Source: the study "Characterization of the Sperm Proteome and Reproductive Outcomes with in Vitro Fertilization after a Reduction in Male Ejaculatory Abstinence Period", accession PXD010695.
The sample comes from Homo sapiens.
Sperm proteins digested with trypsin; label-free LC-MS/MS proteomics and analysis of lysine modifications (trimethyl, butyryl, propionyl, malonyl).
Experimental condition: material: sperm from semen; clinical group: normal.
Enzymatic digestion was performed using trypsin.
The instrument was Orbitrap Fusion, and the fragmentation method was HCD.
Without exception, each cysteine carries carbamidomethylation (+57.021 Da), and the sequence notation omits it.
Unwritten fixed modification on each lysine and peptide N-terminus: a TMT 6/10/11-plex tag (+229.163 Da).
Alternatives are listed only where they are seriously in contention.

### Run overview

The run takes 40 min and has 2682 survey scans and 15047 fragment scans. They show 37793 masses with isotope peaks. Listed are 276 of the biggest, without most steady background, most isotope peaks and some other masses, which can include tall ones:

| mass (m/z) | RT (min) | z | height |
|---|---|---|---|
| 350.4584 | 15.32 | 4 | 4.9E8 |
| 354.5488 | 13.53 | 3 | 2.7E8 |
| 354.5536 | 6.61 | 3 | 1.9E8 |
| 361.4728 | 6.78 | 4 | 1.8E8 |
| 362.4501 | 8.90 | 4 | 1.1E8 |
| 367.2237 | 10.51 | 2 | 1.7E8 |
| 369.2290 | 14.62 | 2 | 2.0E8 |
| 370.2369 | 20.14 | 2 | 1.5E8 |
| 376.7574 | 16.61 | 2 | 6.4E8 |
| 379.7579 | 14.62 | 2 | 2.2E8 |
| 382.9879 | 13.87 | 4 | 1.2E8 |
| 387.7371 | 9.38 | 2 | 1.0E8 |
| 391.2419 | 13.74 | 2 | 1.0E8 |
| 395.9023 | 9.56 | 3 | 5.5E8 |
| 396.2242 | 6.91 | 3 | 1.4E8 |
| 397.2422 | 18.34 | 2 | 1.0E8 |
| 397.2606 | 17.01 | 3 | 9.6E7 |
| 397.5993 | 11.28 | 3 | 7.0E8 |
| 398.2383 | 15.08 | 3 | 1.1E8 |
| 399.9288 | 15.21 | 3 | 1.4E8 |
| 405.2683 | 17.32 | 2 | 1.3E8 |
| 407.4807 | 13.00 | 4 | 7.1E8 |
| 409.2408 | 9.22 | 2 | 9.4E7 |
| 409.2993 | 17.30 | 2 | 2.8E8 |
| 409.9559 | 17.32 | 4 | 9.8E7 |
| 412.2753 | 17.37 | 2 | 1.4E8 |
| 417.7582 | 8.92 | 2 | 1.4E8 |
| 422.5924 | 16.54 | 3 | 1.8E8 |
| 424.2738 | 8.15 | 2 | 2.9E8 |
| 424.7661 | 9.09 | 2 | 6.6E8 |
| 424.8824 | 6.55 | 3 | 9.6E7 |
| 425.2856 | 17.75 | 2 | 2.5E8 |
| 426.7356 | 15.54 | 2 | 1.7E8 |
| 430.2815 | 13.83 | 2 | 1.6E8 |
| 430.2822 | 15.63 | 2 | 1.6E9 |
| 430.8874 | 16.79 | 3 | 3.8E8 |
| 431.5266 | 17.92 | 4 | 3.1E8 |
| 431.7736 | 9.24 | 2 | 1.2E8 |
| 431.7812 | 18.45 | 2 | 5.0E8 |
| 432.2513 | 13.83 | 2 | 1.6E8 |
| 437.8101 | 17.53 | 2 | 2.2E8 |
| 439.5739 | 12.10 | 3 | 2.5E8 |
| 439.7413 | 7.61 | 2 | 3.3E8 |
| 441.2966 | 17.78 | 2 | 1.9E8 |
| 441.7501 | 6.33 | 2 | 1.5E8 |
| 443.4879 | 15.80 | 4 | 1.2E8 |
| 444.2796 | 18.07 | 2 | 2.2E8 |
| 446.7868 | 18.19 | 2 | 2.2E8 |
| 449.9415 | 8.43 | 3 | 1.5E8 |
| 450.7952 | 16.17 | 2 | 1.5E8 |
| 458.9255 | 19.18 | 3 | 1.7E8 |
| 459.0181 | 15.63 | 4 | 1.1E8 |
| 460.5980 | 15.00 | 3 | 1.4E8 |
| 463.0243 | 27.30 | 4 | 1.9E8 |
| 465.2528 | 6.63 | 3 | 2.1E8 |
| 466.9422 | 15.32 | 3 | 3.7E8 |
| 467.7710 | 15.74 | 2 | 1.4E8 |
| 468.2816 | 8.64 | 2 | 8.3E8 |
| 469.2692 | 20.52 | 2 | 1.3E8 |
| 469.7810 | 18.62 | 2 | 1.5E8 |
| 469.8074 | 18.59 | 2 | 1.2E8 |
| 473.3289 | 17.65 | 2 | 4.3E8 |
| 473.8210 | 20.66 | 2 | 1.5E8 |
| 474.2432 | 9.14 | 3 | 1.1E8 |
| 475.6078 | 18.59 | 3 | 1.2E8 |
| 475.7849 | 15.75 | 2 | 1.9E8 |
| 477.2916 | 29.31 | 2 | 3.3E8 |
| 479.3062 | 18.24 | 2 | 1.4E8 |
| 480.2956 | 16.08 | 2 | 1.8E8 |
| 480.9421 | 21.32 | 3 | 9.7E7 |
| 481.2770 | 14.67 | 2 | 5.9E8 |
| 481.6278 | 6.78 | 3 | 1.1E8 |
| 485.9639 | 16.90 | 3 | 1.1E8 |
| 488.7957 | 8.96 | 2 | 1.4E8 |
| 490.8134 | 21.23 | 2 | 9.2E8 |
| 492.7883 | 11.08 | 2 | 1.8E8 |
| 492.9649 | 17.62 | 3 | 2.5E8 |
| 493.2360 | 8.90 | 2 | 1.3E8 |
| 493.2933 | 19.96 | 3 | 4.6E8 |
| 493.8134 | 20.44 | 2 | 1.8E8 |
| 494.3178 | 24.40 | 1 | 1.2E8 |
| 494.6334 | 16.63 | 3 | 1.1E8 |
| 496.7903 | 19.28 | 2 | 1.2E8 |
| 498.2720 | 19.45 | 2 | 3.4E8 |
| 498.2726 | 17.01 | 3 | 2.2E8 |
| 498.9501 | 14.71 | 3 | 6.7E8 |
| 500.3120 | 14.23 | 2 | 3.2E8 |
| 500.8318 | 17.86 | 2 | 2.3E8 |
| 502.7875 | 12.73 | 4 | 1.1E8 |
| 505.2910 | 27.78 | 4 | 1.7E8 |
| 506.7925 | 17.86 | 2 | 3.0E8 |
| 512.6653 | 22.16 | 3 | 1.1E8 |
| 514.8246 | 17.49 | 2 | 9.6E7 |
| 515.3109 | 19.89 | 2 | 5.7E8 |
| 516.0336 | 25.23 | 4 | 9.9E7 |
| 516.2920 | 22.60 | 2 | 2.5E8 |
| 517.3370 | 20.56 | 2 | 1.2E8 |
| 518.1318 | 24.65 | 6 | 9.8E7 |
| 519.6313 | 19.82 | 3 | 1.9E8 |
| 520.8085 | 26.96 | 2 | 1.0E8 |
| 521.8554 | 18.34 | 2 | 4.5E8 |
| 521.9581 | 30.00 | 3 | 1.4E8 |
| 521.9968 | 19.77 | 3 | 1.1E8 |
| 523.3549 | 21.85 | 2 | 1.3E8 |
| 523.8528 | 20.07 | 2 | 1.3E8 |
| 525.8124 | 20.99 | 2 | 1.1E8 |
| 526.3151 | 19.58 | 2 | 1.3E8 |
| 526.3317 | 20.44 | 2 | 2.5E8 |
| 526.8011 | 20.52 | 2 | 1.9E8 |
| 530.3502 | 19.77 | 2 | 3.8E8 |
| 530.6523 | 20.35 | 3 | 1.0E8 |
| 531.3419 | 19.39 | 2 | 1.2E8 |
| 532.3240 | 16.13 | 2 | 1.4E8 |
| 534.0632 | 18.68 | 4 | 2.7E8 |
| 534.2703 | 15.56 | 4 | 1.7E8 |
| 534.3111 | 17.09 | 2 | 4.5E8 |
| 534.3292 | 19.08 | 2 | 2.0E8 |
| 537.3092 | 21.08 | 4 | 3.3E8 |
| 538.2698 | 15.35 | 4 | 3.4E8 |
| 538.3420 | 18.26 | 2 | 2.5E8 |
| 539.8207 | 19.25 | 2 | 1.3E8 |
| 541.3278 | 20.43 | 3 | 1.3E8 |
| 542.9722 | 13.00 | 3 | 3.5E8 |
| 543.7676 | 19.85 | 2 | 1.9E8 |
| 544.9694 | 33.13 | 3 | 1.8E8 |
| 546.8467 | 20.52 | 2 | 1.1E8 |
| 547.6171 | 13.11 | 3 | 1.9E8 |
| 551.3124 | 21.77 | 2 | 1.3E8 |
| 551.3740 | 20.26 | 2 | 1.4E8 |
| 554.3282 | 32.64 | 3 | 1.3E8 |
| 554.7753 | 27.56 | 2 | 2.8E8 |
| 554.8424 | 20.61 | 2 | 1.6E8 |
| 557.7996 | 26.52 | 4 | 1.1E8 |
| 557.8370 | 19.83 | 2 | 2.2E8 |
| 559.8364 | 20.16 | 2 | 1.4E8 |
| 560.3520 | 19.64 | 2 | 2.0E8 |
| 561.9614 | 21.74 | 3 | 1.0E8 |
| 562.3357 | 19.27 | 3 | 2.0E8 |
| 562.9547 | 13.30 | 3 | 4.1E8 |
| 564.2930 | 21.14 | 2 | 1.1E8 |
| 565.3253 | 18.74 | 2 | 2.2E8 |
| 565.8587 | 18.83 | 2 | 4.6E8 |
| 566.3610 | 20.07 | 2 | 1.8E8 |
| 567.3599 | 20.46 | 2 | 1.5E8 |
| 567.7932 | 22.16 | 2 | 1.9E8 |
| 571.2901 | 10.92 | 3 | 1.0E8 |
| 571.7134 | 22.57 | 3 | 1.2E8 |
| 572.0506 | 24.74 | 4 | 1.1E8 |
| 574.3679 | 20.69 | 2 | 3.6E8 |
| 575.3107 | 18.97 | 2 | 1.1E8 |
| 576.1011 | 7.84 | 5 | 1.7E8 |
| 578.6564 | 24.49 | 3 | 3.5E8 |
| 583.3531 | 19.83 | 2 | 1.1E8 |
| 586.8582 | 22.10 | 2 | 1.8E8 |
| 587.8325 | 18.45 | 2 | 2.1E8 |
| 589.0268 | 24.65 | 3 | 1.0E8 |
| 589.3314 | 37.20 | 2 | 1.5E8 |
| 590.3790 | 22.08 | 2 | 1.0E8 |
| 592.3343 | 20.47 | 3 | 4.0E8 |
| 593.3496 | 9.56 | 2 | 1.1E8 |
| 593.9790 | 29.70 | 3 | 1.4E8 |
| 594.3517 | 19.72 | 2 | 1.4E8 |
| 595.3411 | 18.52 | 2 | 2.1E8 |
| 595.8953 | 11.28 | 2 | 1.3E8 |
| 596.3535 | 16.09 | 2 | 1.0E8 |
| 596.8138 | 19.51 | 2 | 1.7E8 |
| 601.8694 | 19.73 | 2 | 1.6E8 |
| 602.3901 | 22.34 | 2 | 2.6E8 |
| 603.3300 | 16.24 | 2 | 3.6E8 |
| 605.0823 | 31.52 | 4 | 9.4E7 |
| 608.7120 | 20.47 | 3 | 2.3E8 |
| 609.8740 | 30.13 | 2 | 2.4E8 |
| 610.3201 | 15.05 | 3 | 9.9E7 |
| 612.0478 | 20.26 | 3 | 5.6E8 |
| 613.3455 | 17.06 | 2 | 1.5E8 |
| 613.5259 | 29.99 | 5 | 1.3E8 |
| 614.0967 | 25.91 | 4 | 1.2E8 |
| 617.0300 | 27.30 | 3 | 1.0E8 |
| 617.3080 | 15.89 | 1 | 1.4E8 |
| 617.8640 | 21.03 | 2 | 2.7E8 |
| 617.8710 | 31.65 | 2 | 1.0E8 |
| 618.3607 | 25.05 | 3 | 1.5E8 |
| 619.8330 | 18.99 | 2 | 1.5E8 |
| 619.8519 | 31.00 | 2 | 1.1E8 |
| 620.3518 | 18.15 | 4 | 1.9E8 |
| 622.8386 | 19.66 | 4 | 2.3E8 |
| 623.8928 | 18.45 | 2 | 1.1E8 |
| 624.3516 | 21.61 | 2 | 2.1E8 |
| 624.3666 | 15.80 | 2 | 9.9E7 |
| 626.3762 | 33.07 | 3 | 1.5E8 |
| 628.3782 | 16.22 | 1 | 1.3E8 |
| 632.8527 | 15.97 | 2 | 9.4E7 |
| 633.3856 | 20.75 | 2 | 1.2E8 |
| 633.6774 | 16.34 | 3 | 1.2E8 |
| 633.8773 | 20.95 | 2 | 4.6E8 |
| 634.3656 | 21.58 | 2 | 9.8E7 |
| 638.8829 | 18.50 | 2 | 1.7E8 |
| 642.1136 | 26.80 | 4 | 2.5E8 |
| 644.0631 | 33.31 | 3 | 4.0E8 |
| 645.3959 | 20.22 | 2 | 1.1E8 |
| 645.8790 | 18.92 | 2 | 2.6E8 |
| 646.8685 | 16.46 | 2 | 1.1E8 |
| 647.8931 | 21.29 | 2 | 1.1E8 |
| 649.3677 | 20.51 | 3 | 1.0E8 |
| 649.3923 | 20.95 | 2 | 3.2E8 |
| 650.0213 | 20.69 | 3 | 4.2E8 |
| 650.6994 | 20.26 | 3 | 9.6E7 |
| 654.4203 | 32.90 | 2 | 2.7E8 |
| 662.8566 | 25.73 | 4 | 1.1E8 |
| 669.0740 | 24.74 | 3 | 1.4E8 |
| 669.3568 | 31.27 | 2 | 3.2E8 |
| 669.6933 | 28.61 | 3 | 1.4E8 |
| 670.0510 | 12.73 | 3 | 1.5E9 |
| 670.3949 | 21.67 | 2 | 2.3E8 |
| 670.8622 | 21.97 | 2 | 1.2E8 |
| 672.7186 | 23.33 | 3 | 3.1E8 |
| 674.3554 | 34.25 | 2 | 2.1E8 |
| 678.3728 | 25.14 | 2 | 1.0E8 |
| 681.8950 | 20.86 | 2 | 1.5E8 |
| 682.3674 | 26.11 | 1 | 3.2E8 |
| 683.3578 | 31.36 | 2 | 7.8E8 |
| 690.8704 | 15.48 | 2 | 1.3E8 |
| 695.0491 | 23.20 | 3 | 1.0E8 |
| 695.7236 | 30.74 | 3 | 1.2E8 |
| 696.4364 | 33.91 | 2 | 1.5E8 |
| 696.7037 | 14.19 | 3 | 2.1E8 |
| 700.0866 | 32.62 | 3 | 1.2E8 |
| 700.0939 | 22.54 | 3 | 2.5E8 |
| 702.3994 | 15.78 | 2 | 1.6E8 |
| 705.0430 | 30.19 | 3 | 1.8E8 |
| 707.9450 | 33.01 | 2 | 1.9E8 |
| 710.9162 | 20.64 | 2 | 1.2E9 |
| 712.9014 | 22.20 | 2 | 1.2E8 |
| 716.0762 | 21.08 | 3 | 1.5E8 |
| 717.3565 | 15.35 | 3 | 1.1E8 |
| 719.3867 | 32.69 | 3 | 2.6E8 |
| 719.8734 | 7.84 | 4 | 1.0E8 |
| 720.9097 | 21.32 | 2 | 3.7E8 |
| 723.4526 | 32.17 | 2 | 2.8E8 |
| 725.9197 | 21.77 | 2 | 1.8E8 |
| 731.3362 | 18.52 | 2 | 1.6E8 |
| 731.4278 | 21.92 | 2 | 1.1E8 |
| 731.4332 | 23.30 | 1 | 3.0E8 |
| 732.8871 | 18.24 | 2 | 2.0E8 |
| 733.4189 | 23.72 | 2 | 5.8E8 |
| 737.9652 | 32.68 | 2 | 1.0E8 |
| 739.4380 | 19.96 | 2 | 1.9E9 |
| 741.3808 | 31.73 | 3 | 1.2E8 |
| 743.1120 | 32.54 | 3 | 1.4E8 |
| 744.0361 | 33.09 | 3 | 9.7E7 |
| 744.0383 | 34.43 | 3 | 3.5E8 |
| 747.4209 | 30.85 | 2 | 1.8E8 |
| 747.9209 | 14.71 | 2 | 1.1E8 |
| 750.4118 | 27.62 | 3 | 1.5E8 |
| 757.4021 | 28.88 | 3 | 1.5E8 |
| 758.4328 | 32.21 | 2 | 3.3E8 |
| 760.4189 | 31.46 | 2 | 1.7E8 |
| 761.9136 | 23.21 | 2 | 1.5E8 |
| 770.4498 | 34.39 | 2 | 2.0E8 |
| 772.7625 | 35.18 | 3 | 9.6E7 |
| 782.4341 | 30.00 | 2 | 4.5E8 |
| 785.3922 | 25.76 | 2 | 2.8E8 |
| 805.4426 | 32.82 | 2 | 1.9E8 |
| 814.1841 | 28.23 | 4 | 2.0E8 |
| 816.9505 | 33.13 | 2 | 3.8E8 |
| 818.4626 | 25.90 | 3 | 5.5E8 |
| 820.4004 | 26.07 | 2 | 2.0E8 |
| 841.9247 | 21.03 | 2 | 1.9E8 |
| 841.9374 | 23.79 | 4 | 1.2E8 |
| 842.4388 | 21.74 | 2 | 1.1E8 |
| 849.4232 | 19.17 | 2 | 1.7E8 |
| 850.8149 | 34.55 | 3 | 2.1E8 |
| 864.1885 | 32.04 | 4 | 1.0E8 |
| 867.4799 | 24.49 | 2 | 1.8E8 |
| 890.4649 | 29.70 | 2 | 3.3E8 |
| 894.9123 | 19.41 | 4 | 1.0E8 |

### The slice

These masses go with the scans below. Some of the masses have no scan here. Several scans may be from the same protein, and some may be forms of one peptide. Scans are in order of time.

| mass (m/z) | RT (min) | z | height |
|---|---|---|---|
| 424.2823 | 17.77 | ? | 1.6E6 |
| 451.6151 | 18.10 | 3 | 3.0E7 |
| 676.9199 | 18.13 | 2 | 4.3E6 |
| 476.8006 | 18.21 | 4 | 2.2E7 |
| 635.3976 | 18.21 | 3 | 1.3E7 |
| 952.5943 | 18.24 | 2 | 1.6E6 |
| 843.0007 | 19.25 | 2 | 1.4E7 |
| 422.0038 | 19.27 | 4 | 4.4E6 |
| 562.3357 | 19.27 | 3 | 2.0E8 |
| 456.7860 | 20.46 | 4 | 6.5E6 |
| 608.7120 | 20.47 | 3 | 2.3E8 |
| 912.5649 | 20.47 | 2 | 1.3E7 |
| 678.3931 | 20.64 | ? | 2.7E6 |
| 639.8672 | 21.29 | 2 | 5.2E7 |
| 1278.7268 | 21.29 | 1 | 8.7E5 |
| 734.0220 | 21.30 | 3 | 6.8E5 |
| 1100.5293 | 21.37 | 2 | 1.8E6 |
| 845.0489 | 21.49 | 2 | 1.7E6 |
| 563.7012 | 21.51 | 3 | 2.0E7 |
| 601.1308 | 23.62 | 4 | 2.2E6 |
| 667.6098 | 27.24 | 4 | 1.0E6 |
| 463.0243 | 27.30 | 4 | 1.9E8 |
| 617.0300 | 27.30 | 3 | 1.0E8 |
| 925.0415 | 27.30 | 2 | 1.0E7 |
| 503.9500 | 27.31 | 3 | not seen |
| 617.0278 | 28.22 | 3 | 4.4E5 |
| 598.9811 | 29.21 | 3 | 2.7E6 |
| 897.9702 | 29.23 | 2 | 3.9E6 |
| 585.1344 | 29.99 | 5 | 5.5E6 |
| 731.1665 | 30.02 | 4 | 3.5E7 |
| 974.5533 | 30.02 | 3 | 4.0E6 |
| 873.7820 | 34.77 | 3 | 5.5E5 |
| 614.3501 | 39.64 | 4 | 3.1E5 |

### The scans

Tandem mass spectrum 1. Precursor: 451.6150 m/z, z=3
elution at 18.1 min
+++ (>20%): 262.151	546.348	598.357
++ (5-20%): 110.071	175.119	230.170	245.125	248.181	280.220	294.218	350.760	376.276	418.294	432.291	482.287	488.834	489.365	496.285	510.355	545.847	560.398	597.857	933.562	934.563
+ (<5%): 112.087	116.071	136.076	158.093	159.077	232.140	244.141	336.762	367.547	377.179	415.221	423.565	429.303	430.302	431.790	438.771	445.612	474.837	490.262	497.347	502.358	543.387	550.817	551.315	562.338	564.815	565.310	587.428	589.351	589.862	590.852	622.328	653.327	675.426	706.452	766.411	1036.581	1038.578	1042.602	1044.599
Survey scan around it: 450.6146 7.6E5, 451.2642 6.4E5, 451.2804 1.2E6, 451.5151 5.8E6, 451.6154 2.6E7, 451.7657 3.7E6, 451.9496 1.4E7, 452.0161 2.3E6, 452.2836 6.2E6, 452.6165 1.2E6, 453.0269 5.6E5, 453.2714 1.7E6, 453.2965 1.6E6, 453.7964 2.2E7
Call: KLYIDSR
Match confidence: 0.99
Other contenders: none
Fragment assignments: y_2 262.151, b_5++ 546.348, b_3++ 432.291, cleaved tag 230.170, y_1 175.119, b_2++ 350.760, b_4++ 488.834, y_2-NH3 245.125, b_1++ 294.218, y_1-NH3 158.093, y_6 766.411, b_6++ 589.862, y_5 653.327, Imm-R-NH3 112.087, y_2-H2O 244.141, parent-H2O+++ 445.612, y_4 490.262, Imm-Y 136.076, b_1 587.428, y_3 377.179

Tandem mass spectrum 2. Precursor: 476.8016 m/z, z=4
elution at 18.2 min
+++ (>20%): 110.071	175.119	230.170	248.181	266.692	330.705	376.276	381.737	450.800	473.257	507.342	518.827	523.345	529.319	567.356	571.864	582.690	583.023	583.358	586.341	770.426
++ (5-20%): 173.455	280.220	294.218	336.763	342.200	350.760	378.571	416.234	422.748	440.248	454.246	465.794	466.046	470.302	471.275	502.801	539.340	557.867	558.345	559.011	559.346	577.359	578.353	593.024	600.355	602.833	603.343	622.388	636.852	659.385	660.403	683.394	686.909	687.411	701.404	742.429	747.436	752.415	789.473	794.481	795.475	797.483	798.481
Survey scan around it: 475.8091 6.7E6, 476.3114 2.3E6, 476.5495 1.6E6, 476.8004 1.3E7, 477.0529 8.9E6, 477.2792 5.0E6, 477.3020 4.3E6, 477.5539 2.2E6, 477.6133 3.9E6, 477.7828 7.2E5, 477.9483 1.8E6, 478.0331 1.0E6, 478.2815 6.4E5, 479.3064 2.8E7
Call: KIAELETEKR
Match confidence: 0.99
Other contenders: none
Fragment assignments: y_2++ 266.692, b_6++ 571.864, b_4++ 450.800, y_4++ 381.737, cleaved tag 230.170, b_5++ 507.342, y_1 175.119, b_8++ iso1 687.411, b_8++ 686.909, b_9+++ 577.359, y_6++ 502.801, y_9++ 659.385, b_1++ 294.218, b_7++ 622.388, b_2++ 350.760

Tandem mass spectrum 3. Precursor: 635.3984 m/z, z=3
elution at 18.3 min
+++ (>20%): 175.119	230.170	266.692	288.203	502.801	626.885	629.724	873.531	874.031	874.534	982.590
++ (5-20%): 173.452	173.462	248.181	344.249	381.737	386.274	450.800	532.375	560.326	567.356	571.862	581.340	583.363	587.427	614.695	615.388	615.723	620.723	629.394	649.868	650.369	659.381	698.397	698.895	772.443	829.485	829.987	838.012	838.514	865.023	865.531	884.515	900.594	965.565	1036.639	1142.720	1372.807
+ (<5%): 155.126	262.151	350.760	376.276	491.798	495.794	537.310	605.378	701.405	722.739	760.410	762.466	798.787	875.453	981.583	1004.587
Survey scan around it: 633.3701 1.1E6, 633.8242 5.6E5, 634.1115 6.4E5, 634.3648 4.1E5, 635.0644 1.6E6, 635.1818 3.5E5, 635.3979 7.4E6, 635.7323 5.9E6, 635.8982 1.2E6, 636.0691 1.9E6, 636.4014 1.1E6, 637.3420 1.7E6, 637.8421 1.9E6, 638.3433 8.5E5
The same neutral mass as scan 2, in a different charge state and at about the same time. The peaks in common include scan 2's b_2++, b_4++, b_6++, y_1, y_2++, y_4++, y_6++ and y_9++.
Call: KIAELETEKR
Match confidence: 0.99
Other contenders: none
Fragment assignments: parent-NH3+++ 629.724, cleaved tag 230.170, y_6++ 502.801, y_2++ 266.692, y_1 175.119, parent-H2O+++ 629.394, y_4++ 381.737, b_9++ 865.531, b_4 900.594, b_4++ 450.800, b_3++ 386.274, b_6 1142.720, b_8 1372.807, y_2 532.375, b_1 587.427, b_6++ 571.862, y_9++ 659.381, y_4 762.466, y_6 1004.587, b_2++ 350.760

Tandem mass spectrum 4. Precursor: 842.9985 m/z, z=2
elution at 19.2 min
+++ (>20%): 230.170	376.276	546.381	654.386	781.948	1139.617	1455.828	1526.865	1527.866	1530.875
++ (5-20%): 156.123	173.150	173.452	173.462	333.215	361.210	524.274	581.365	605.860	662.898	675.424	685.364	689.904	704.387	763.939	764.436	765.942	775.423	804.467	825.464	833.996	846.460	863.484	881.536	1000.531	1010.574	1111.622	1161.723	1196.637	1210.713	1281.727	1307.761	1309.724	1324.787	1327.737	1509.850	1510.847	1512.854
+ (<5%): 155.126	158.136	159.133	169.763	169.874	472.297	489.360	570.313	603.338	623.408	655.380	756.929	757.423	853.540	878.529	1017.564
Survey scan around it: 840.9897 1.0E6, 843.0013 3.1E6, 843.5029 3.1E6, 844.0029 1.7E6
Call: MYKEEGLK
Match confidence: 0.99
Other contenders: none
Fragment assignments: cleaved tag 230.170, y_7-NH3++ 654.386, y_3 546.381, y_1 376.276, b_5 1139.617, parent-H2O++ 833.996, b_4 1010.574, y_7-NH3 1307.761, y_7 1324.787, y_7++ 662.898, b_7 1309.724, y_4 675.424, y_5 804.467, b_1 361.210, b_3 881.536, b_6 1196.637, b_2 524.274, y_6 1161.723, a_7 1281.727, a_5 1111.622, a_1 333.215, y_6++ 581.365, y_2 489.360, a_3 853.540, b_5++ 570.313

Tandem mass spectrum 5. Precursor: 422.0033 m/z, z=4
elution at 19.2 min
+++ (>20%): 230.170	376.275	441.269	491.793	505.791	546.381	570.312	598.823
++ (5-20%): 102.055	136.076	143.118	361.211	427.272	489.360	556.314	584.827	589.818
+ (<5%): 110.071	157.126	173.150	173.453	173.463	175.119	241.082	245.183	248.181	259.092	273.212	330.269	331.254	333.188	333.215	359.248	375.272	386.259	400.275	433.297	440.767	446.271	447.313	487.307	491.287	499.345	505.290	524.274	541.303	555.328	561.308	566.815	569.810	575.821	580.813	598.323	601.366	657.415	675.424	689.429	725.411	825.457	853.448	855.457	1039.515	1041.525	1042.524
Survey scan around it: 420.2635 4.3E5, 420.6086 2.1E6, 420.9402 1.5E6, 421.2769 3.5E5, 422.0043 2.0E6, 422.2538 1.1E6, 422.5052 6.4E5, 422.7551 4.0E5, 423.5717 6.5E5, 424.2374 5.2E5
Same neutral mass as scan 4, in a different charge state and at about the same time. The peaks in common include that scan's b_1, b_2, b_5++, y_1, y_2, y_3 and y_4.
Call: MYKEEGLK
Match confidence: 0.99
Other contenders: none
Fragment assignments: y_1 376.275, b_3++ 441.269, b_6++ 598.823, b_4++ 505.791, cleaved tag 230.170, b_5++ 570.312, y_3 546.381, b_1 361.211, Imm-E 102.055, y_2 489.360, Imm-Y 136.076, b_6-H2O++ 589.818, b_2 524.274, y_4 675.424, int(EE-H2O) 241.082, a_1 333.215, y_4-H2O 657.415, y_1-NH3 359.248, int(KE) 487.307, int(EE) 259.092, y_2++ 245.183, b_5-H2O++ 561.308

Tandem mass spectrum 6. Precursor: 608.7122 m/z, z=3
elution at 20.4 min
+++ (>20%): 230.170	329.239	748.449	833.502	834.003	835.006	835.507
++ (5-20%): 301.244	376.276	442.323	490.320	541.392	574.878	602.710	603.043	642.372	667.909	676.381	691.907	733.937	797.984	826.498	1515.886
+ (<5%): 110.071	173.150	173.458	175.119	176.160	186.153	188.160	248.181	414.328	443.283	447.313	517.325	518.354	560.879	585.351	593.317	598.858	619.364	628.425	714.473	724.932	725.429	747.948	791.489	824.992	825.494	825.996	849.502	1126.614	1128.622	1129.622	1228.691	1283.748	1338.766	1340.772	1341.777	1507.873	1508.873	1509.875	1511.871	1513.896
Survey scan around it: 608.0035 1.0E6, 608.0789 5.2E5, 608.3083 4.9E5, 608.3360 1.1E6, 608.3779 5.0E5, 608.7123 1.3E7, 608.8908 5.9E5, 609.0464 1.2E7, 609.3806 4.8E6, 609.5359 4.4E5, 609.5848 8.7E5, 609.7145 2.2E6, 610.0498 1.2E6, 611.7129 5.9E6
Call: VLVSYKGENK
Match confidence: 0.99
Other contenders: none
Fragment assignments: cleaved tag 230.170, y_9++ 748.449, b_1 329.239, y_7++ 642.372, b_2 442.323, y_8++ 691.907, y_4 676.381, a_1 301.244, b_3 541.392, y_2 490.320, parent-NH3+++ 603.043, b_6++ 574.878, y_1 376.276, b_8++ 667.909, parent-H2O+++ 602.710, b_9++ iso1 725.429, b_4 628.425, y_6++ 598.858, y_5++ 517.325, b_9++ 724.932, y_3 619.364, y_7 1283.748, b_5 791.489, a_2 414.328

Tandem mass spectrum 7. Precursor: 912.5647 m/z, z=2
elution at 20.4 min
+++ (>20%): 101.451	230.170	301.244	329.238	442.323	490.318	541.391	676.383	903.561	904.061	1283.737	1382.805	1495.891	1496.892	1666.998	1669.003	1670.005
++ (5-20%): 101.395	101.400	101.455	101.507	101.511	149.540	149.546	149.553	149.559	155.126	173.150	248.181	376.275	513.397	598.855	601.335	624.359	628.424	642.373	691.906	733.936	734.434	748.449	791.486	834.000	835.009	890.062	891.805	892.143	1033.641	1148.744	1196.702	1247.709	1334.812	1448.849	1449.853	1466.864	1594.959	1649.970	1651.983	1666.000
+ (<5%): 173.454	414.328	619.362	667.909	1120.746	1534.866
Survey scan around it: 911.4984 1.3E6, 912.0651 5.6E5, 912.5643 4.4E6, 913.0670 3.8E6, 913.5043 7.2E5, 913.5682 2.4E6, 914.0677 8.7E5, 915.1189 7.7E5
Same neutral mass as scan 6, in a different charge state and at about the same time. The peaks in common include that scan's y_2, y_3, y_4, y_6++, y_7, y_7++, y_8++ and y_9++.
Call: VLVSYKGENK
Match confidence: 0.99
Other contenders: none
Fragment assignments: cleaved tag 230.170, y_7 1283.737, b_1 329.238, b_2 442.323, b_3 541.391, parent-H2O++ iso1 904.061, y_9 iso1 1496.892, y_9 1495.891, y_4 676.383, y_8 1382.805, a_1 301.244, parent-H2O++ 903.561, y_2 490.318, y_5 1033.641, y_9++ 748.449, b_4 628.424, y_1 376.275, b_6 1148.744, y_6 1196.702, b_8 1334.812, y_7++ 642.373, b_9 iso1 1449.853, y_8++ 691.906, b_9 1448.849, b_5 791.486, y_6++ 598.855, a_3 513.397, a_2 414.328, y_3 619.362, b_8++ 667.909, a_6 1120.746

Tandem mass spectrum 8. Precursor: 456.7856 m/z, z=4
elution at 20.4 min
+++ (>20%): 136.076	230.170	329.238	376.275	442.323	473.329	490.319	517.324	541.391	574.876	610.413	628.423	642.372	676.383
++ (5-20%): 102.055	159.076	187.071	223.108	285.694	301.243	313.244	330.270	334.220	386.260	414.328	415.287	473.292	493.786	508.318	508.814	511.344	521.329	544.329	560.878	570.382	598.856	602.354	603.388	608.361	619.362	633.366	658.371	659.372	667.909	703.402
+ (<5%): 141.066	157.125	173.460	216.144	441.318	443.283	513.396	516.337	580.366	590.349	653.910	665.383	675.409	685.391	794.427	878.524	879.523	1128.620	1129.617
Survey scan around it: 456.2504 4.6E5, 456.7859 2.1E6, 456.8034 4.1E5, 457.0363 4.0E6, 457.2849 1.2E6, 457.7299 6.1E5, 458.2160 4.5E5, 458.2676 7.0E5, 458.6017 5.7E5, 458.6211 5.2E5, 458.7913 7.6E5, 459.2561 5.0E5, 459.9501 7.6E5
Same neutral mass as scan 6, at another charge and at about the same time. Recurring here: scan 6's b_8++, y_1, y_2, y_3, y_4, y_5++, y_6++ and y_7++.
Call: VLVSYKGENK
Match confidence: 0.99
Other contenders: none
Fragment assignments: b_2 442.323, cleaved tag 230.170, y_2 490.319, Imm-Y 136.076, b_3 541.391, y_5++ 517.324, b_1 329.238, b_4 628.423, y_1 376.275, y_7++ 642.372, y_4 676.383, b_6++ 574.876, b_4-H2O 610.413, y_6++ 598.856, b_7++ 603.388, int(SYK) 608.361, a_1 301.243, y_2-NH3 473.292, y_3 619.362, int(GE) 187.071, int(YK) 521.329, y_7-H2O++ 633.366, Imm-E 102.055, b_8++ 667.909, int(GE-CO) 159.076, y_5-NH3++ 508.814, int(KG) 415.287, y_5-H2O++ 508.318, a_2 414.328, y_4-H2O 658.371, int(KGE) 544.329, a_3 513.396, int(SYKG) 665.383, int(SYK-H2O) 590.349

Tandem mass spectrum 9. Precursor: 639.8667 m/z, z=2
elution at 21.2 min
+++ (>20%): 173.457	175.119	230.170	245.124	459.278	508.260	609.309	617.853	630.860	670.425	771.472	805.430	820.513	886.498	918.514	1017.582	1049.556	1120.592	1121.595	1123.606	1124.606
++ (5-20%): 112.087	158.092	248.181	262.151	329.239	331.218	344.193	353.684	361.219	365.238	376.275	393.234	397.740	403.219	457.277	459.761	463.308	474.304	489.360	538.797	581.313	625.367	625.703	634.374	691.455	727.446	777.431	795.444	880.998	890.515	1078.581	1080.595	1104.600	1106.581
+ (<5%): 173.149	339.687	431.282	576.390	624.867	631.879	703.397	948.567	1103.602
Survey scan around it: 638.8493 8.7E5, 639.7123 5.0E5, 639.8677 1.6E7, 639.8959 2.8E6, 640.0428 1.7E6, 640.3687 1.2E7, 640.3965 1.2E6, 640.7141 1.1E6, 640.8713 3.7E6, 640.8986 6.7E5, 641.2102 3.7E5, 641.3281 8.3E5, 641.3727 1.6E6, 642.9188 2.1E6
Call: YDTPVLVSR
Match confidence: 0.99
Other contenders: none
Fragment assignments: y_7 771.472, b_2 508.260, b_5 805.430, cleaved tag 230.170, b_6 918.514, y_1 175.119, b_3 609.309, parent-H2O++ 630.860, b_7 1017.582, y_6 670.425, y_8 886.498, y_2-NH3 245.124, a_5 777.431, b_1 393.234, a_1 365.238, y_1-NH3 158.092, y_3-NH3 344.193, y_3 361.219, a_6 890.515, a_3 581.313, y_2 262.151, y_4 474.304, Imm-R-NH3 112.087, y_4-NH3 457.277

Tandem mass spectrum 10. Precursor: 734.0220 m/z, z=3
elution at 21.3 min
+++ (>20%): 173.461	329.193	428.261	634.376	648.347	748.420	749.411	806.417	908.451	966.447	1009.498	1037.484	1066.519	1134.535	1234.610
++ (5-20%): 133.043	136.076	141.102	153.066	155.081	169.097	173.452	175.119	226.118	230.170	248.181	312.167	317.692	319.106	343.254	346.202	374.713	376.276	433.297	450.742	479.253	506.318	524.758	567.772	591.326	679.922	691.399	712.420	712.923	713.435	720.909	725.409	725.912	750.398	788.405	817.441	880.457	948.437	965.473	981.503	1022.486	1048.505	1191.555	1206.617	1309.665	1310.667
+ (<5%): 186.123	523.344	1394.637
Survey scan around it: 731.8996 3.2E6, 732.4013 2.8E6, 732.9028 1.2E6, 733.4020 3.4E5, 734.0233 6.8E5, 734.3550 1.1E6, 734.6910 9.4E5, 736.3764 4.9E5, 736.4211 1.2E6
Call: LYQGGCTGPACGTGYVPGR
Match confidence: 0.99
Other contenders: none
Fragment assignments: y_3 329.193, b_8 1066.519, y_8 806.417, y_9 966.447, b_5 748.420, y_11 1134.535, y_6 648.347, b_6 908.451, b_7 1009.498, b_3 634.376, y_10 1037.484, b_10 1234.610, y_4 428.261, a_6 880.457, cleaved tag 230.170, b_2 506.318, y_3-NH3 312.167, b_4 691.399, y_12 1191.555, Imm-C(cam) 133.043, y_1 175.119, b_1 343.254, a_7 981.503, y_5 591.326, Imm-Y 136.076, y_11++ 567.772, int(GP) 155.081, int(PA) 169.097, int(PA-CO) 141.102, y_9-H2O 948.437, b_8-H2O 1048.505, int(GPA) 226.118, a_10 1206.617, int(GCT) 319.106, y_8-H2O 788.405, b_11 1394.637

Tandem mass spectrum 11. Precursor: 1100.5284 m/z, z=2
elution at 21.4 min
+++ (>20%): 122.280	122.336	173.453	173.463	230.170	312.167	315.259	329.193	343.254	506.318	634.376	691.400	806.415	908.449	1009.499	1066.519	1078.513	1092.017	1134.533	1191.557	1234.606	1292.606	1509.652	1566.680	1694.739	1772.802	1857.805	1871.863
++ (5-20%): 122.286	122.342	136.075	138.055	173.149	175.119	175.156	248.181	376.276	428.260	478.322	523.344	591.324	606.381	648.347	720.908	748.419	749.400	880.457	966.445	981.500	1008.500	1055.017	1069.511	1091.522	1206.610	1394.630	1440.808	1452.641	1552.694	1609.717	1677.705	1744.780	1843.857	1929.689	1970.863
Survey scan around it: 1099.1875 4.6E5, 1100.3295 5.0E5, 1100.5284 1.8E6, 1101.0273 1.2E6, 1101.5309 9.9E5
Same neutral mass as scan 10, in a different charge state and at about the same time. The peaks in common include scan 10's y_3, y_4, y_5, y_6, y_8, y_9, y_11 and y_12.
Call: LYQGGCTGPACGTGYVPGR
Match confidence: 0.99
Other contenders: none
Fragment assignments: y_3 329.193, cleaved tag 230.170, b_1 343.254, y_16 1566.680, y_18 1857.805, parent-NH3++ 1092.017, b_2 506.318, a_1 315.259, b_3 634.376, y_12 1191.557, b_8 1066.519, y_17 1694.739, y_3-NH3 312.167, b_6 908.449, b_16 1871.863, b_7 1009.499, y_13 1292.606, y_15 1509.652, b_10 1234.606, y_11 1134.533, b_15 1772.802, b_4 691.400, y_8 806.415, y_9 966.445, parent-H2O++ 1091.522, y_14 1452.641, a_6 880.457, y_1 175.119, a_2 478.322, y_4 428.260, b_5 748.419, y_6 648.347, b_11 1394.630, a_3 606.381, b_14 1609.717, a_7 981.500, y_17-NH3 1677.705, y_5 591.324, Imm-Y 136.075, y_7 749.400, b_13 1552.694, a_10 1206.610, a_16 1843.857

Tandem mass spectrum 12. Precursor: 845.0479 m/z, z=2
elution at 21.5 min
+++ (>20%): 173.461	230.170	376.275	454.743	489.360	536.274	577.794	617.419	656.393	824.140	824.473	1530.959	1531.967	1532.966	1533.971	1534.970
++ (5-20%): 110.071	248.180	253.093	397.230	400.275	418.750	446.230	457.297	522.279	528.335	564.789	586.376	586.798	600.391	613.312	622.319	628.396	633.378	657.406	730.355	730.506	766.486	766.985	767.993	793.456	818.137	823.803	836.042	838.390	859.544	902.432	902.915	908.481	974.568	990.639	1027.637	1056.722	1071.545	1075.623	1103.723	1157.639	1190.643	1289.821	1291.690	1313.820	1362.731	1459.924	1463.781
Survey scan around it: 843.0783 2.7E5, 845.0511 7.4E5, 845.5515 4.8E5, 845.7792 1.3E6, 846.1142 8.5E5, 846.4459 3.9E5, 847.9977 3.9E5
Call: GLSVLKQEK
Match confidence: 0.90
Other contenders: none
Fragment assignments: y_1 376.275, cleaved tag 230.170, parent-H2O++ 836.042, y_7 1289.821, y_4 990.639, y_5 1103.723, b_8++ 657.406, b_6 1056.722, b_8 1313.820, b_2 400.275, y_3 633.378, b_4 586.376
Apparently also in the isolation window: VQAQHDYTATDTDELQLK, charge 3, m/z 845.44; its peaks: b_2 457.297, y_2 489.360, b_3 528.335, y_3 617.419, b_4 656.393, y_4 730.506, b_5 793.456, y_5 859.544, b_6 908.481, y_6 974.568, b_7 1071.545, y_7 1075.623, y_8 1190.643, y_9 1291.690, y_10 1362.731, y_11 1463.781

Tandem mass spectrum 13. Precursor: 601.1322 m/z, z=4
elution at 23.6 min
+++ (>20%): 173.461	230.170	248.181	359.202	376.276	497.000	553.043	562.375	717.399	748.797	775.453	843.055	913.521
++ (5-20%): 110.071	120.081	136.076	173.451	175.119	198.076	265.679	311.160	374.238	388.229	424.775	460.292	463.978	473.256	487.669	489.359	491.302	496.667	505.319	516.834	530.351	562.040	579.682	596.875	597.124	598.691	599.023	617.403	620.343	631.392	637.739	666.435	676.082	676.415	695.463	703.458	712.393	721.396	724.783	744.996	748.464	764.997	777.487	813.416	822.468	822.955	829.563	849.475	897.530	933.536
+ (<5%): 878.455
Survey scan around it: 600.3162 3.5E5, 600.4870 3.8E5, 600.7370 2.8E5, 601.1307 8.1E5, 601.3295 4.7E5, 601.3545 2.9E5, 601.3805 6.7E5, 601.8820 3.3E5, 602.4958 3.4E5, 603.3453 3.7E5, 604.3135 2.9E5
Call: KFNALKVPVPEDK
Match confidence: 0.99
Other contenders: none
Fragment assignments: y_4 717.399, b_9+++ 562.375, b_7+++ 497.000, y_1 376.276, y_6 913.521, cleaved tag 230.170, y_4++ 359.202, b_9++ 843.055, b_7++ 744.996, b_6+++ 463.978, y_2 491.302, parent-NH3++++ 596.875, y_3 620.343, parent-NH3++++ iso1 597.124, y_8-H2O++ 676.415, b_6++ 695.463, b_12+++ 676.082, y_10++ 777.487, b_3++ 424.775, b_4++ 460.292, Imm-F 120.081, b_5++ 516.834, b_11+++ 637.739

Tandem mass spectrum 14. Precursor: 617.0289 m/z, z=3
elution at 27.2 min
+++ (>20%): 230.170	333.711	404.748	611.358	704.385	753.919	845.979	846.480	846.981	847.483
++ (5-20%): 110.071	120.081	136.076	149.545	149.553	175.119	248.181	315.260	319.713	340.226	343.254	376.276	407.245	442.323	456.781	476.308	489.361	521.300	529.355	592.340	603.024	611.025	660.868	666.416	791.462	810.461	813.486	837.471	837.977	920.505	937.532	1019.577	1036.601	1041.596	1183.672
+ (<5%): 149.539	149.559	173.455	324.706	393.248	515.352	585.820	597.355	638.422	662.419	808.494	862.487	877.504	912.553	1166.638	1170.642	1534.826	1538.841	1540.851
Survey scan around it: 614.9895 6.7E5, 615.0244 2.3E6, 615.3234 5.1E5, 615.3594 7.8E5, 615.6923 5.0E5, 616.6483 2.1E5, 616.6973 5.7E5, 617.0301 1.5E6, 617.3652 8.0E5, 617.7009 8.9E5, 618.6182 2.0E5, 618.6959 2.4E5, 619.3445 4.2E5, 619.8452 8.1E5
Call: LVSHFVEEFKR
Match confidence: 0.99
Other contenders: none
Fragment assignments: cleaved tag 230.170, y_10++ 753.919, b_4++ 333.711, parent-NH3+++ 611.358, y_4++ 404.748, y_9++ 704.385, y_1 175.119, b_4 666.416, b_1 343.254, Imm-F 120.081, b_5++ 407.245, b_3 529.355, b_10++ 837.977, Imm-H 110.071, parent-H2O+++ 611.025, b_2 442.323, y_3++ 340.226, y_8++ 660.868, y_5-NH3 920.505, a_1 315.260, y_6 1036.601, b_7++ 521.300, y_5 937.532, b_7 1041.596, y_7 1183.672, y_6-NH3 1019.577, b_5 813.486, y_4-NH3 791.462, b_6++ 456.781, y_7++ 592.340, b_8++ 585.820, y_2-NH3 515.352, y_3-NH3 662.419, a_4 638.422, y_4 808.494, b_8 1170.642, b_6 912.553, b_4-H2O++ 324.706, y_7-NH3 1166.638

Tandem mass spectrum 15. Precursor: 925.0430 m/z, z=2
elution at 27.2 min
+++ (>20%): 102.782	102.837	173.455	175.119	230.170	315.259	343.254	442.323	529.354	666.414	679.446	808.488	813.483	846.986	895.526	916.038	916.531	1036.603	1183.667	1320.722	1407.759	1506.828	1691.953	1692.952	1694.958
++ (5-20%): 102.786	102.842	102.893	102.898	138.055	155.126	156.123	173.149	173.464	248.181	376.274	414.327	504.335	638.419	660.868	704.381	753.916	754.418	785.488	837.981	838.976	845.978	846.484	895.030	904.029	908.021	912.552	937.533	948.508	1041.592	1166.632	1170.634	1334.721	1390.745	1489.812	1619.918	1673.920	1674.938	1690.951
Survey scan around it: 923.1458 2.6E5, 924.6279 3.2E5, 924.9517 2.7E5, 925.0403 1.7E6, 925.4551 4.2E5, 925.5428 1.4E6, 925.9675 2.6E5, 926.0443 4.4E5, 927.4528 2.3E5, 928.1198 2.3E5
The same neutral mass as scan 14, in a different charge state and at about the same time. The peaks in common include that scan's y_1, y_4, y_5, y_6, y_7, y_8++, y_9++ and y_10++.
Call: LVSHFVEEFKR
Match confidence: 0.99
Other contenders: none
Fragment assignments: parent-NH3++ 916.531, cleaved tag 230.170, b_1 343.254, y_9 1407.759, b_2 442.323, y_10 1506.828, b_3 529.354, y_7 1183.667, b_4 666.414, a_1 315.259, y_8 1320.722, y_1 175.119, parent-H2O++ 916.038, y_4 808.488, b_5 813.483, y_3 679.446, y_6 1036.603, b_7 1041.592, y_5 937.533, b_6 912.552, b_8 1170.634, a_4 638.419, y_10++ iso1 754.418, y_10++ 753.916, y_9++ 704.381, b_10++ 837.981, y_8++ 660.868, a_5 785.488, a_2 414.327, y_10-NH3 1489.812, y_7-NH3 1166.632

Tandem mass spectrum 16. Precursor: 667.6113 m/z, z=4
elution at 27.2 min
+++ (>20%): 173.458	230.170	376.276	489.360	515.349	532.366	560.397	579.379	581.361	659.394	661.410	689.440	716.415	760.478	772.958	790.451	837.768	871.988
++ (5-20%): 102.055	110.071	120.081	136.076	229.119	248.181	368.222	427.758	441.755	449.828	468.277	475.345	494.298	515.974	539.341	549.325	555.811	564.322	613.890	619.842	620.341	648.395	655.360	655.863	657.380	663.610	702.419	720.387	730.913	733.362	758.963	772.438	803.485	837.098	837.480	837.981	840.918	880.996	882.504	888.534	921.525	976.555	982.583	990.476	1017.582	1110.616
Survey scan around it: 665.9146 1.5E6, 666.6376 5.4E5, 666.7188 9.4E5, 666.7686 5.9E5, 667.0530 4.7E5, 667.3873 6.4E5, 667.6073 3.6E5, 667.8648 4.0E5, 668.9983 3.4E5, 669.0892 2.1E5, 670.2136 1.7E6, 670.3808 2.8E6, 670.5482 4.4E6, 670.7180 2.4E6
Call: no confident match

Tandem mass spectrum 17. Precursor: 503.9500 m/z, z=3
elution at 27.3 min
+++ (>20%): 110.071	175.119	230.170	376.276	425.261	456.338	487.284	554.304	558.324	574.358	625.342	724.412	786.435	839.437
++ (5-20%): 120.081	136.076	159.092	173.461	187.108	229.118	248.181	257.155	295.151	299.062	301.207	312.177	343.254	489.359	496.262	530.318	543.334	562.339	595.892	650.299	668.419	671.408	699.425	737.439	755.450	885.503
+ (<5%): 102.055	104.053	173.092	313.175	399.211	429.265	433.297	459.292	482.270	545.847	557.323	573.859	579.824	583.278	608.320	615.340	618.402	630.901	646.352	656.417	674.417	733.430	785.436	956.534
Call: AWALDVAELHR
Match confidence: 0.99
Other contenders: none
Fragment assignments: b_5 786.435, b_3 558.324, y_5 625.342, y_4 554.304, y_7 839.437, cleaved tag 230.170, y_3 425.261, b_2 487.284, y_6 724.412, y_1 175.119, Imm-H 110.071, b_4 671.408, b_1 301.207, Imm-W 159.092, int(LD) 229.118, y_2 312.177, b_6 885.503, y_2-NH3 295.151, y_5++ 313.175, y_5-NH3 608.320, Imm-E 102.055, b_7 956.534, a_2 459.292
Apparently also in the isolation window: LIPDSIGKDIEK, charge 4, m/z 504.56; its peaks: y_1 376.276, b_2 456.338, y_3 618.402, b_4 668.419, y_4 733.430, b_5 755.450

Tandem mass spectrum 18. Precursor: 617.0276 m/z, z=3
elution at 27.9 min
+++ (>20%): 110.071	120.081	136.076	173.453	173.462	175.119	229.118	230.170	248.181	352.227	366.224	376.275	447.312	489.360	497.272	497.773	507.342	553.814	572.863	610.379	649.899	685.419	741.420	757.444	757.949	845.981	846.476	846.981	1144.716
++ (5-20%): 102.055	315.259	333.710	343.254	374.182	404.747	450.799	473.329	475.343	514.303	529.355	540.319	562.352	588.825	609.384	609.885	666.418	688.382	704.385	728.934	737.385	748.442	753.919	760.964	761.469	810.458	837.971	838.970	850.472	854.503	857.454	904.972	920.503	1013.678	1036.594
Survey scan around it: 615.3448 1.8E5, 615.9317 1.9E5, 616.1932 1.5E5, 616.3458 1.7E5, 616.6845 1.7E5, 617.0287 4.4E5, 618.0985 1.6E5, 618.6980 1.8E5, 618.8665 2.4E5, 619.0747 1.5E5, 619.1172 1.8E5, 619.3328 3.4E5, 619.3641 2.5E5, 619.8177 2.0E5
Same precursor as scan 14. Recurring here: that scan's b_3, b_4, b_4++, y_1, y_4++, y_6, y_9++ and y_10++.
Call: LVSHFVEEFKR
Match confidence: 0.90
Other contenders: none
Fragment assignments: cleaved tag 230.170, Imm-H 110.071, Imm-F 120.081, y_1 175.119, y_9++ 704.385, b_1 343.254, b_4 666.418, y_10++ 753.919, b_4++ 333.710, Imm-E 102.055, y_4++ 404.747, y_5-NH3 920.503, b_3 529.355, a_1 315.259, y_6 1036.594

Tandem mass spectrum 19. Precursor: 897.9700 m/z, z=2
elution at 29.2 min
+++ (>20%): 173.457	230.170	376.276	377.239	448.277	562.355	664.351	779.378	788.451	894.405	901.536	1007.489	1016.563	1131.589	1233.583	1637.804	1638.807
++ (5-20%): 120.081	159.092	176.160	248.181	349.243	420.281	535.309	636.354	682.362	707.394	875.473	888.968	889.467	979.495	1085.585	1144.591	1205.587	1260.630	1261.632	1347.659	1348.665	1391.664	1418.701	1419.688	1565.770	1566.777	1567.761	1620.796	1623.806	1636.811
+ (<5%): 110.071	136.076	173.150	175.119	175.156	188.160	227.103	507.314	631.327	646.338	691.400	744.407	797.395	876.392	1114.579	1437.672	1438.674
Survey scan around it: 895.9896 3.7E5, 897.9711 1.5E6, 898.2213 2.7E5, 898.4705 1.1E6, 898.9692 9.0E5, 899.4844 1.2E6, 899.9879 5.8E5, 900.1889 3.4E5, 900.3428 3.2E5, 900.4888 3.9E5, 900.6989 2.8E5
Call: FASEN[Deamidated]DLPEWK
Match confidence: 0.99
Other contenders: none
Fragment assignments: b_6 894.405, y_4 788.451, cleaved tag 230.170, b_5 779.378, y_6 1016.563, y_5 901.536, y_1 376.276, y_2 562.355, b_7 1007.489, b_1 377.239, b_4 664.351, b_2 448.277, y_7 1131.589, b_9 1233.583, a_1 349.243, y_10 1418.701, parent-H2O++ iso1 889.467, y_9 iso1 1348.665, b_3 535.309, y_9 1347.659, a_4 636.354, parent-H2O++ 888.968, a_2 420.281, y_8 iso1 1261.632, Imm-F 120.081, y_8 1260.630, a_7 979.495, a_9 1205.587, Imm-W 159.092, a_3 507.314, y_3 691.400, b_4-H2O 646.338, b_6-H2O 876.392, int(PE) 227.103

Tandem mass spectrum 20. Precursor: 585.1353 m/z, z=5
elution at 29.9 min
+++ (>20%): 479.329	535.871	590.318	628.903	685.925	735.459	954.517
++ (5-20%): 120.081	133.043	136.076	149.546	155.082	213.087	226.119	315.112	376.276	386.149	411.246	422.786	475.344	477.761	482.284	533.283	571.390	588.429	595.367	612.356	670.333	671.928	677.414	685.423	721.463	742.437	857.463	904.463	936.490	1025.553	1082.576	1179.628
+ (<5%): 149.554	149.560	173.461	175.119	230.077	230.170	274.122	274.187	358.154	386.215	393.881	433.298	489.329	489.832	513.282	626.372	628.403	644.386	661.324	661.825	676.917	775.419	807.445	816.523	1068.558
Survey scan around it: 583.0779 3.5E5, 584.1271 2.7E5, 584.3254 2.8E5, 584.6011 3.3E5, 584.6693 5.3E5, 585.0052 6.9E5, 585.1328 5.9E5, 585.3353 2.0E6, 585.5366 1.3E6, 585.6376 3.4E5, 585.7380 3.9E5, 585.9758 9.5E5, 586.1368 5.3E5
Call: KGTVLLADNVICPGAPDFLAHVR
Match confidence: 0.99
Other contenders: none
Fragment assignments: b_9++ 685.925, b_8++ 628.903, y_8 954.517, b_10++ 735.459, b_6++ 535.871, b_5++ 479.329, y_11++ 590.318, y_6 742.437, y_8++ 477.761, b_7++ 571.390, y_10 1082.576, int(PGA) 226.119, int(PG) 155.082, y_4 482.284, y_11 1179.628, int(CPG) 315.112, Imm-C(cam) 133.043, Imm-F 120.081, b_4++ 422.786, int(CPGA) 386.149, y_7 857.463, y_5 595.367, y_10-NH3++ 533.283, y_12++ 670.333, y_9 1025.553, y_3 411.246, int(PD) 213.087, b_9-NH3++ 677.414, y_1 175.119, y_9++ 513.282, cleaved tag 230.170, y_12-NH3++ 661.825, int(IC) 274.122, int(DN) 230.077, y_11+++ 393.881, b_9-H2O++ 676.917, y_2 274.187, y_12-H2O++ 661.324

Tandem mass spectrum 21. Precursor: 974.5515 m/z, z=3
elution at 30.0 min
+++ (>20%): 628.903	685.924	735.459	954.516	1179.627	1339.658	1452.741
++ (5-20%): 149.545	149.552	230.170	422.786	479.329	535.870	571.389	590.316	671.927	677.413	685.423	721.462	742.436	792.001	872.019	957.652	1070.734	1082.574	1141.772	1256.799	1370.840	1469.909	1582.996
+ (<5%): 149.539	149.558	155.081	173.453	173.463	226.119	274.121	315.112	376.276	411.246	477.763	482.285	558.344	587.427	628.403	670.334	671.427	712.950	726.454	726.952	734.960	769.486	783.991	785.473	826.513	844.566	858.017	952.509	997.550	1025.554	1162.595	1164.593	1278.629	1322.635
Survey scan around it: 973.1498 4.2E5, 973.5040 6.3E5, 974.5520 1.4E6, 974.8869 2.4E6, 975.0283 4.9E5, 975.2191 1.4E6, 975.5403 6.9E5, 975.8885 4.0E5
Same neutral mass as scan 20, in a different charge state and at about the same time. Recurring here: that scan's y_6, y_8, y_8++, y_9, y_10, y_11, y_11++ and y_12++.
Call: KGTVLLADNVICPGAPDFLAHVR
Match confidence: 0.99
Other contenders: none
Fragment assignments: b_9++ 685.924, y_11 1179.627, b_10++ 735.459, b_8++ 628.903, y_12 1339.658, y_8 954.516, y_13 1452.741, y_6 742.436, b_6++ 535.870, b_5++ 479.329, b_11++ 792.001, b_7++ 571.389, y_10 1082.574, b_10 1469.909, b_8 1256.799, b_9 1370.840, b_5 957.652, y_11++ 590.316, b_6 1070.734, b_11 1582.996, b_9-NH3++ 677.413, b_4++ 422.786, cleaved tag 230.170, b_12++ 872.019, b_7 1141.772, int(CPG) 315.112, y_12++ 670.334, b_4 844.566, y_4 482.285, y_9 1025.554, y_12-NH3 1322.635, y_11-NH3 1162.595, b_10-NH3++ 726.952, b_1 587.427, int(PGA) 226.119, y_3 411.246, int(PG) 155.081, b_10-H2O++ 726.454, y_8++ 477.763, int(IC) 274.121
Apparently also in the isolation window: QSIINPDWNFEK, charge 2, m/z 975.03; its peaks: y_1 376.276, b_3 558.344, b_4 671.427, b_5 785.473, y_5 952.509, b_7 997.550, y_7 1164.593, y_8 1278.629

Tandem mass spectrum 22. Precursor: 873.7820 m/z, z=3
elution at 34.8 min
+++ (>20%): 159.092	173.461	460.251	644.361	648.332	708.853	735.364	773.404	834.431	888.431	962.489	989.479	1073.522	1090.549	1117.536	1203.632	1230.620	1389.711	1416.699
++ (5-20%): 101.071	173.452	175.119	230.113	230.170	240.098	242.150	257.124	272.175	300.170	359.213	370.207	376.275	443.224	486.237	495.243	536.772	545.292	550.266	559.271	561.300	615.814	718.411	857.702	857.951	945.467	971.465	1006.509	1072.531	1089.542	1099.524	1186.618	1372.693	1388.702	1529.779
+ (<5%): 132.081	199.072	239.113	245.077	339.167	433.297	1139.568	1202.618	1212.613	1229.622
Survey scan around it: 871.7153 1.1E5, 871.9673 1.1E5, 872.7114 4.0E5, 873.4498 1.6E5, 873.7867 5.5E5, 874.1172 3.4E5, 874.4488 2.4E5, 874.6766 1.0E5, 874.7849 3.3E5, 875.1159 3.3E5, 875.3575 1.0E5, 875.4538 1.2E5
Call: EWVEDTQLWIQQVSSTPSTR
Match confidence: 0.99
Other contenders: none
Fragment assignments: b_8 1230.620, y_7 735.364, b_7 1117.536, Imm-W 159.092, y_10 1090.549, y_8 834.431, b_5 888.431, y_4 460.251, y_9 962.489, y_11 1203.632, b_3 644.361, b_4 773.404, y_6 648.332, y_12 1389.711, y_10-NH3 1073.522, b_6 989.479, b_9 1416.699, y_5 561.300, y_4-NH3 443.224, int(LW-CO) 272.175, b_2 545.292, a_7 1089.542, int(QQ) 257.124, int(LW) 300.170, y_1 175.119, b_10 1529.779, y_9-NH3 945.467, int(QL) 242.150, b_7-H2O 1099.524, b_6-H2O 971.465, cleaved tag 230.170, y_10-H2O++ 536.772, Imm-Q 101.071, y_10-H2O 1072.531, int(TQ) 230.113, y_12-NH3 1372.693, b_1 359.213, a_9 1388.702, int(IQQ) 370.207, a_8 1202.618, b_8-H2O 1212.613, int(ED) 245.077

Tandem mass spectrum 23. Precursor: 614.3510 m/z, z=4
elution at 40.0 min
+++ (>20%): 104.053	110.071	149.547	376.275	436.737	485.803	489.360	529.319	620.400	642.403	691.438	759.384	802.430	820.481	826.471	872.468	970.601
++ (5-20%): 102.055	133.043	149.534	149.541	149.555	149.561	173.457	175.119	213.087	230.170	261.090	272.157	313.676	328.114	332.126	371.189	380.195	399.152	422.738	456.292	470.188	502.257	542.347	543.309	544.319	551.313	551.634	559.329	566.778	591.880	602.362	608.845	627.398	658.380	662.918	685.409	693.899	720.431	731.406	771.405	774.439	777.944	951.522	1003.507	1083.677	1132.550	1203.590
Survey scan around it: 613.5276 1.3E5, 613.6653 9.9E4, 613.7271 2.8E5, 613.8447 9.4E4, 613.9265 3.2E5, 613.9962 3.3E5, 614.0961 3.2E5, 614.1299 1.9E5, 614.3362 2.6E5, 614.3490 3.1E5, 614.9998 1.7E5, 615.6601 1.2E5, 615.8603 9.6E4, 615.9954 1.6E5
Call: unassigned

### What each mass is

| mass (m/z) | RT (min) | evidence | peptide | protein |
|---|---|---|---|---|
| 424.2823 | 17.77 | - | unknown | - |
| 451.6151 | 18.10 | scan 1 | KLYIDSR | SEC22B |
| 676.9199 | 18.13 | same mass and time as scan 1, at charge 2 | KLYIDSR | SEC22B |
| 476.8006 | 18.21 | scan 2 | KIAELETEKR | DNALI1 |
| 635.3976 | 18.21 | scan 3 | KIAELETEKR | DNALI1 |
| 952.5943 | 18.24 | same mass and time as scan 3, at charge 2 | KIAELETEKR | DNALI1 |
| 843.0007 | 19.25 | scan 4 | MYKEEGLK | SLC25A3 |
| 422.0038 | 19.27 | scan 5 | MYKEEGLK | SLC25A3 |
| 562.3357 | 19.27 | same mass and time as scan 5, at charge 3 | MYKEEGLK | SLC25A3 |
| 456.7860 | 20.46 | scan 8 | VLVSYKGENK | HSPA1L |
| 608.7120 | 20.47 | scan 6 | VLVSYKGENK | HSPA1L |
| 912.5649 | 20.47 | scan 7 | VLVSYKGENK | HSPA1L |
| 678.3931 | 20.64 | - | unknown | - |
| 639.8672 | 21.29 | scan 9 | YDTPVLVSR | DNALI1 |
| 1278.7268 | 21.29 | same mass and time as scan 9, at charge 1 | YDTPVLVSR | DNALI1 |
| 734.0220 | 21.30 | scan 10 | LYQGGCTGPACGTGYVPGR | HSPA1L |
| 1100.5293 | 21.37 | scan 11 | LYQGGCTGPACGTGYVPGR | HSPA1L |
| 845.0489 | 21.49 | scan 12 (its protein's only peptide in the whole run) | GLSVLKQEK | VAPA (rests on one peptide) |
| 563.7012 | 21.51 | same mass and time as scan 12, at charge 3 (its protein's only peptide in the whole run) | GLSVLKQEK | VAPA (rests on one peptide) |
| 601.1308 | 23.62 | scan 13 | KFNALKVPVPEDK | ATP5PD |
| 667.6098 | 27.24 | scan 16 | unknown | - |
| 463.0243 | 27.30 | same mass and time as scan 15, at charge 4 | LVSHFVEEFKR | HSPA1L |
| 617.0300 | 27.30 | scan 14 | LVSHFVEEFKR | HSPA1L |
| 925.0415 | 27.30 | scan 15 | LVSHFVEEFKR | HSPA1L |
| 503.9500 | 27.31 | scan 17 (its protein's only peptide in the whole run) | AWALDVAELHR | GPT (rests on one peptide) |
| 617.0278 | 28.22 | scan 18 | LVSHFVEEFKR | HSPA1L |
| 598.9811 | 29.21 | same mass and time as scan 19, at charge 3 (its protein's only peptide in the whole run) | FASEN[Deamidated]DLPEWK | RANBP1 (rests on one peptide) |
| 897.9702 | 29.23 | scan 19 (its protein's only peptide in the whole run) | FASEN[Deamidated]DLPEWK | RANBP1 (rests on one peptide) |
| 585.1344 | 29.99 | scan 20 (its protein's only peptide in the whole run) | KGTVLLADNVICPGAPDFLAHVR | COMT (rests on one peptide) |
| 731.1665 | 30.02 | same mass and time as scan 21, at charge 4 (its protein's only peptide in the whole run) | KGTVLLADNVICPGAPDFLAHVR | COMT (rests on one peptide) |
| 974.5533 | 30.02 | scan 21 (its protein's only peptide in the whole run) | KGTVLLADNVICPGAPDFLAHVR | COMT (rests on one peptide) |
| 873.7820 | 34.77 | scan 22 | EWVEDTQLWIQQVSSTPSTR | DNALI1 |
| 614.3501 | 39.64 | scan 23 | unknown | - |

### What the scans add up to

- Scans 2, 3, 9 and 22: 3 peptides of Axonemal dynein light intermediate polypeptide 1 (DNALI1, O14645). These scans cover residues 11-19, 77-96 and 192-201 of its 258 residues.
- Scans 6, 7, 8, 10, 11, 14, 15 and 18: 3 peptides of Heat shock 70 kDa protein 1-like (HSPA1L, P34931). These scans cover residues 105-114, 239-249 and 612-630 of its 641 residues.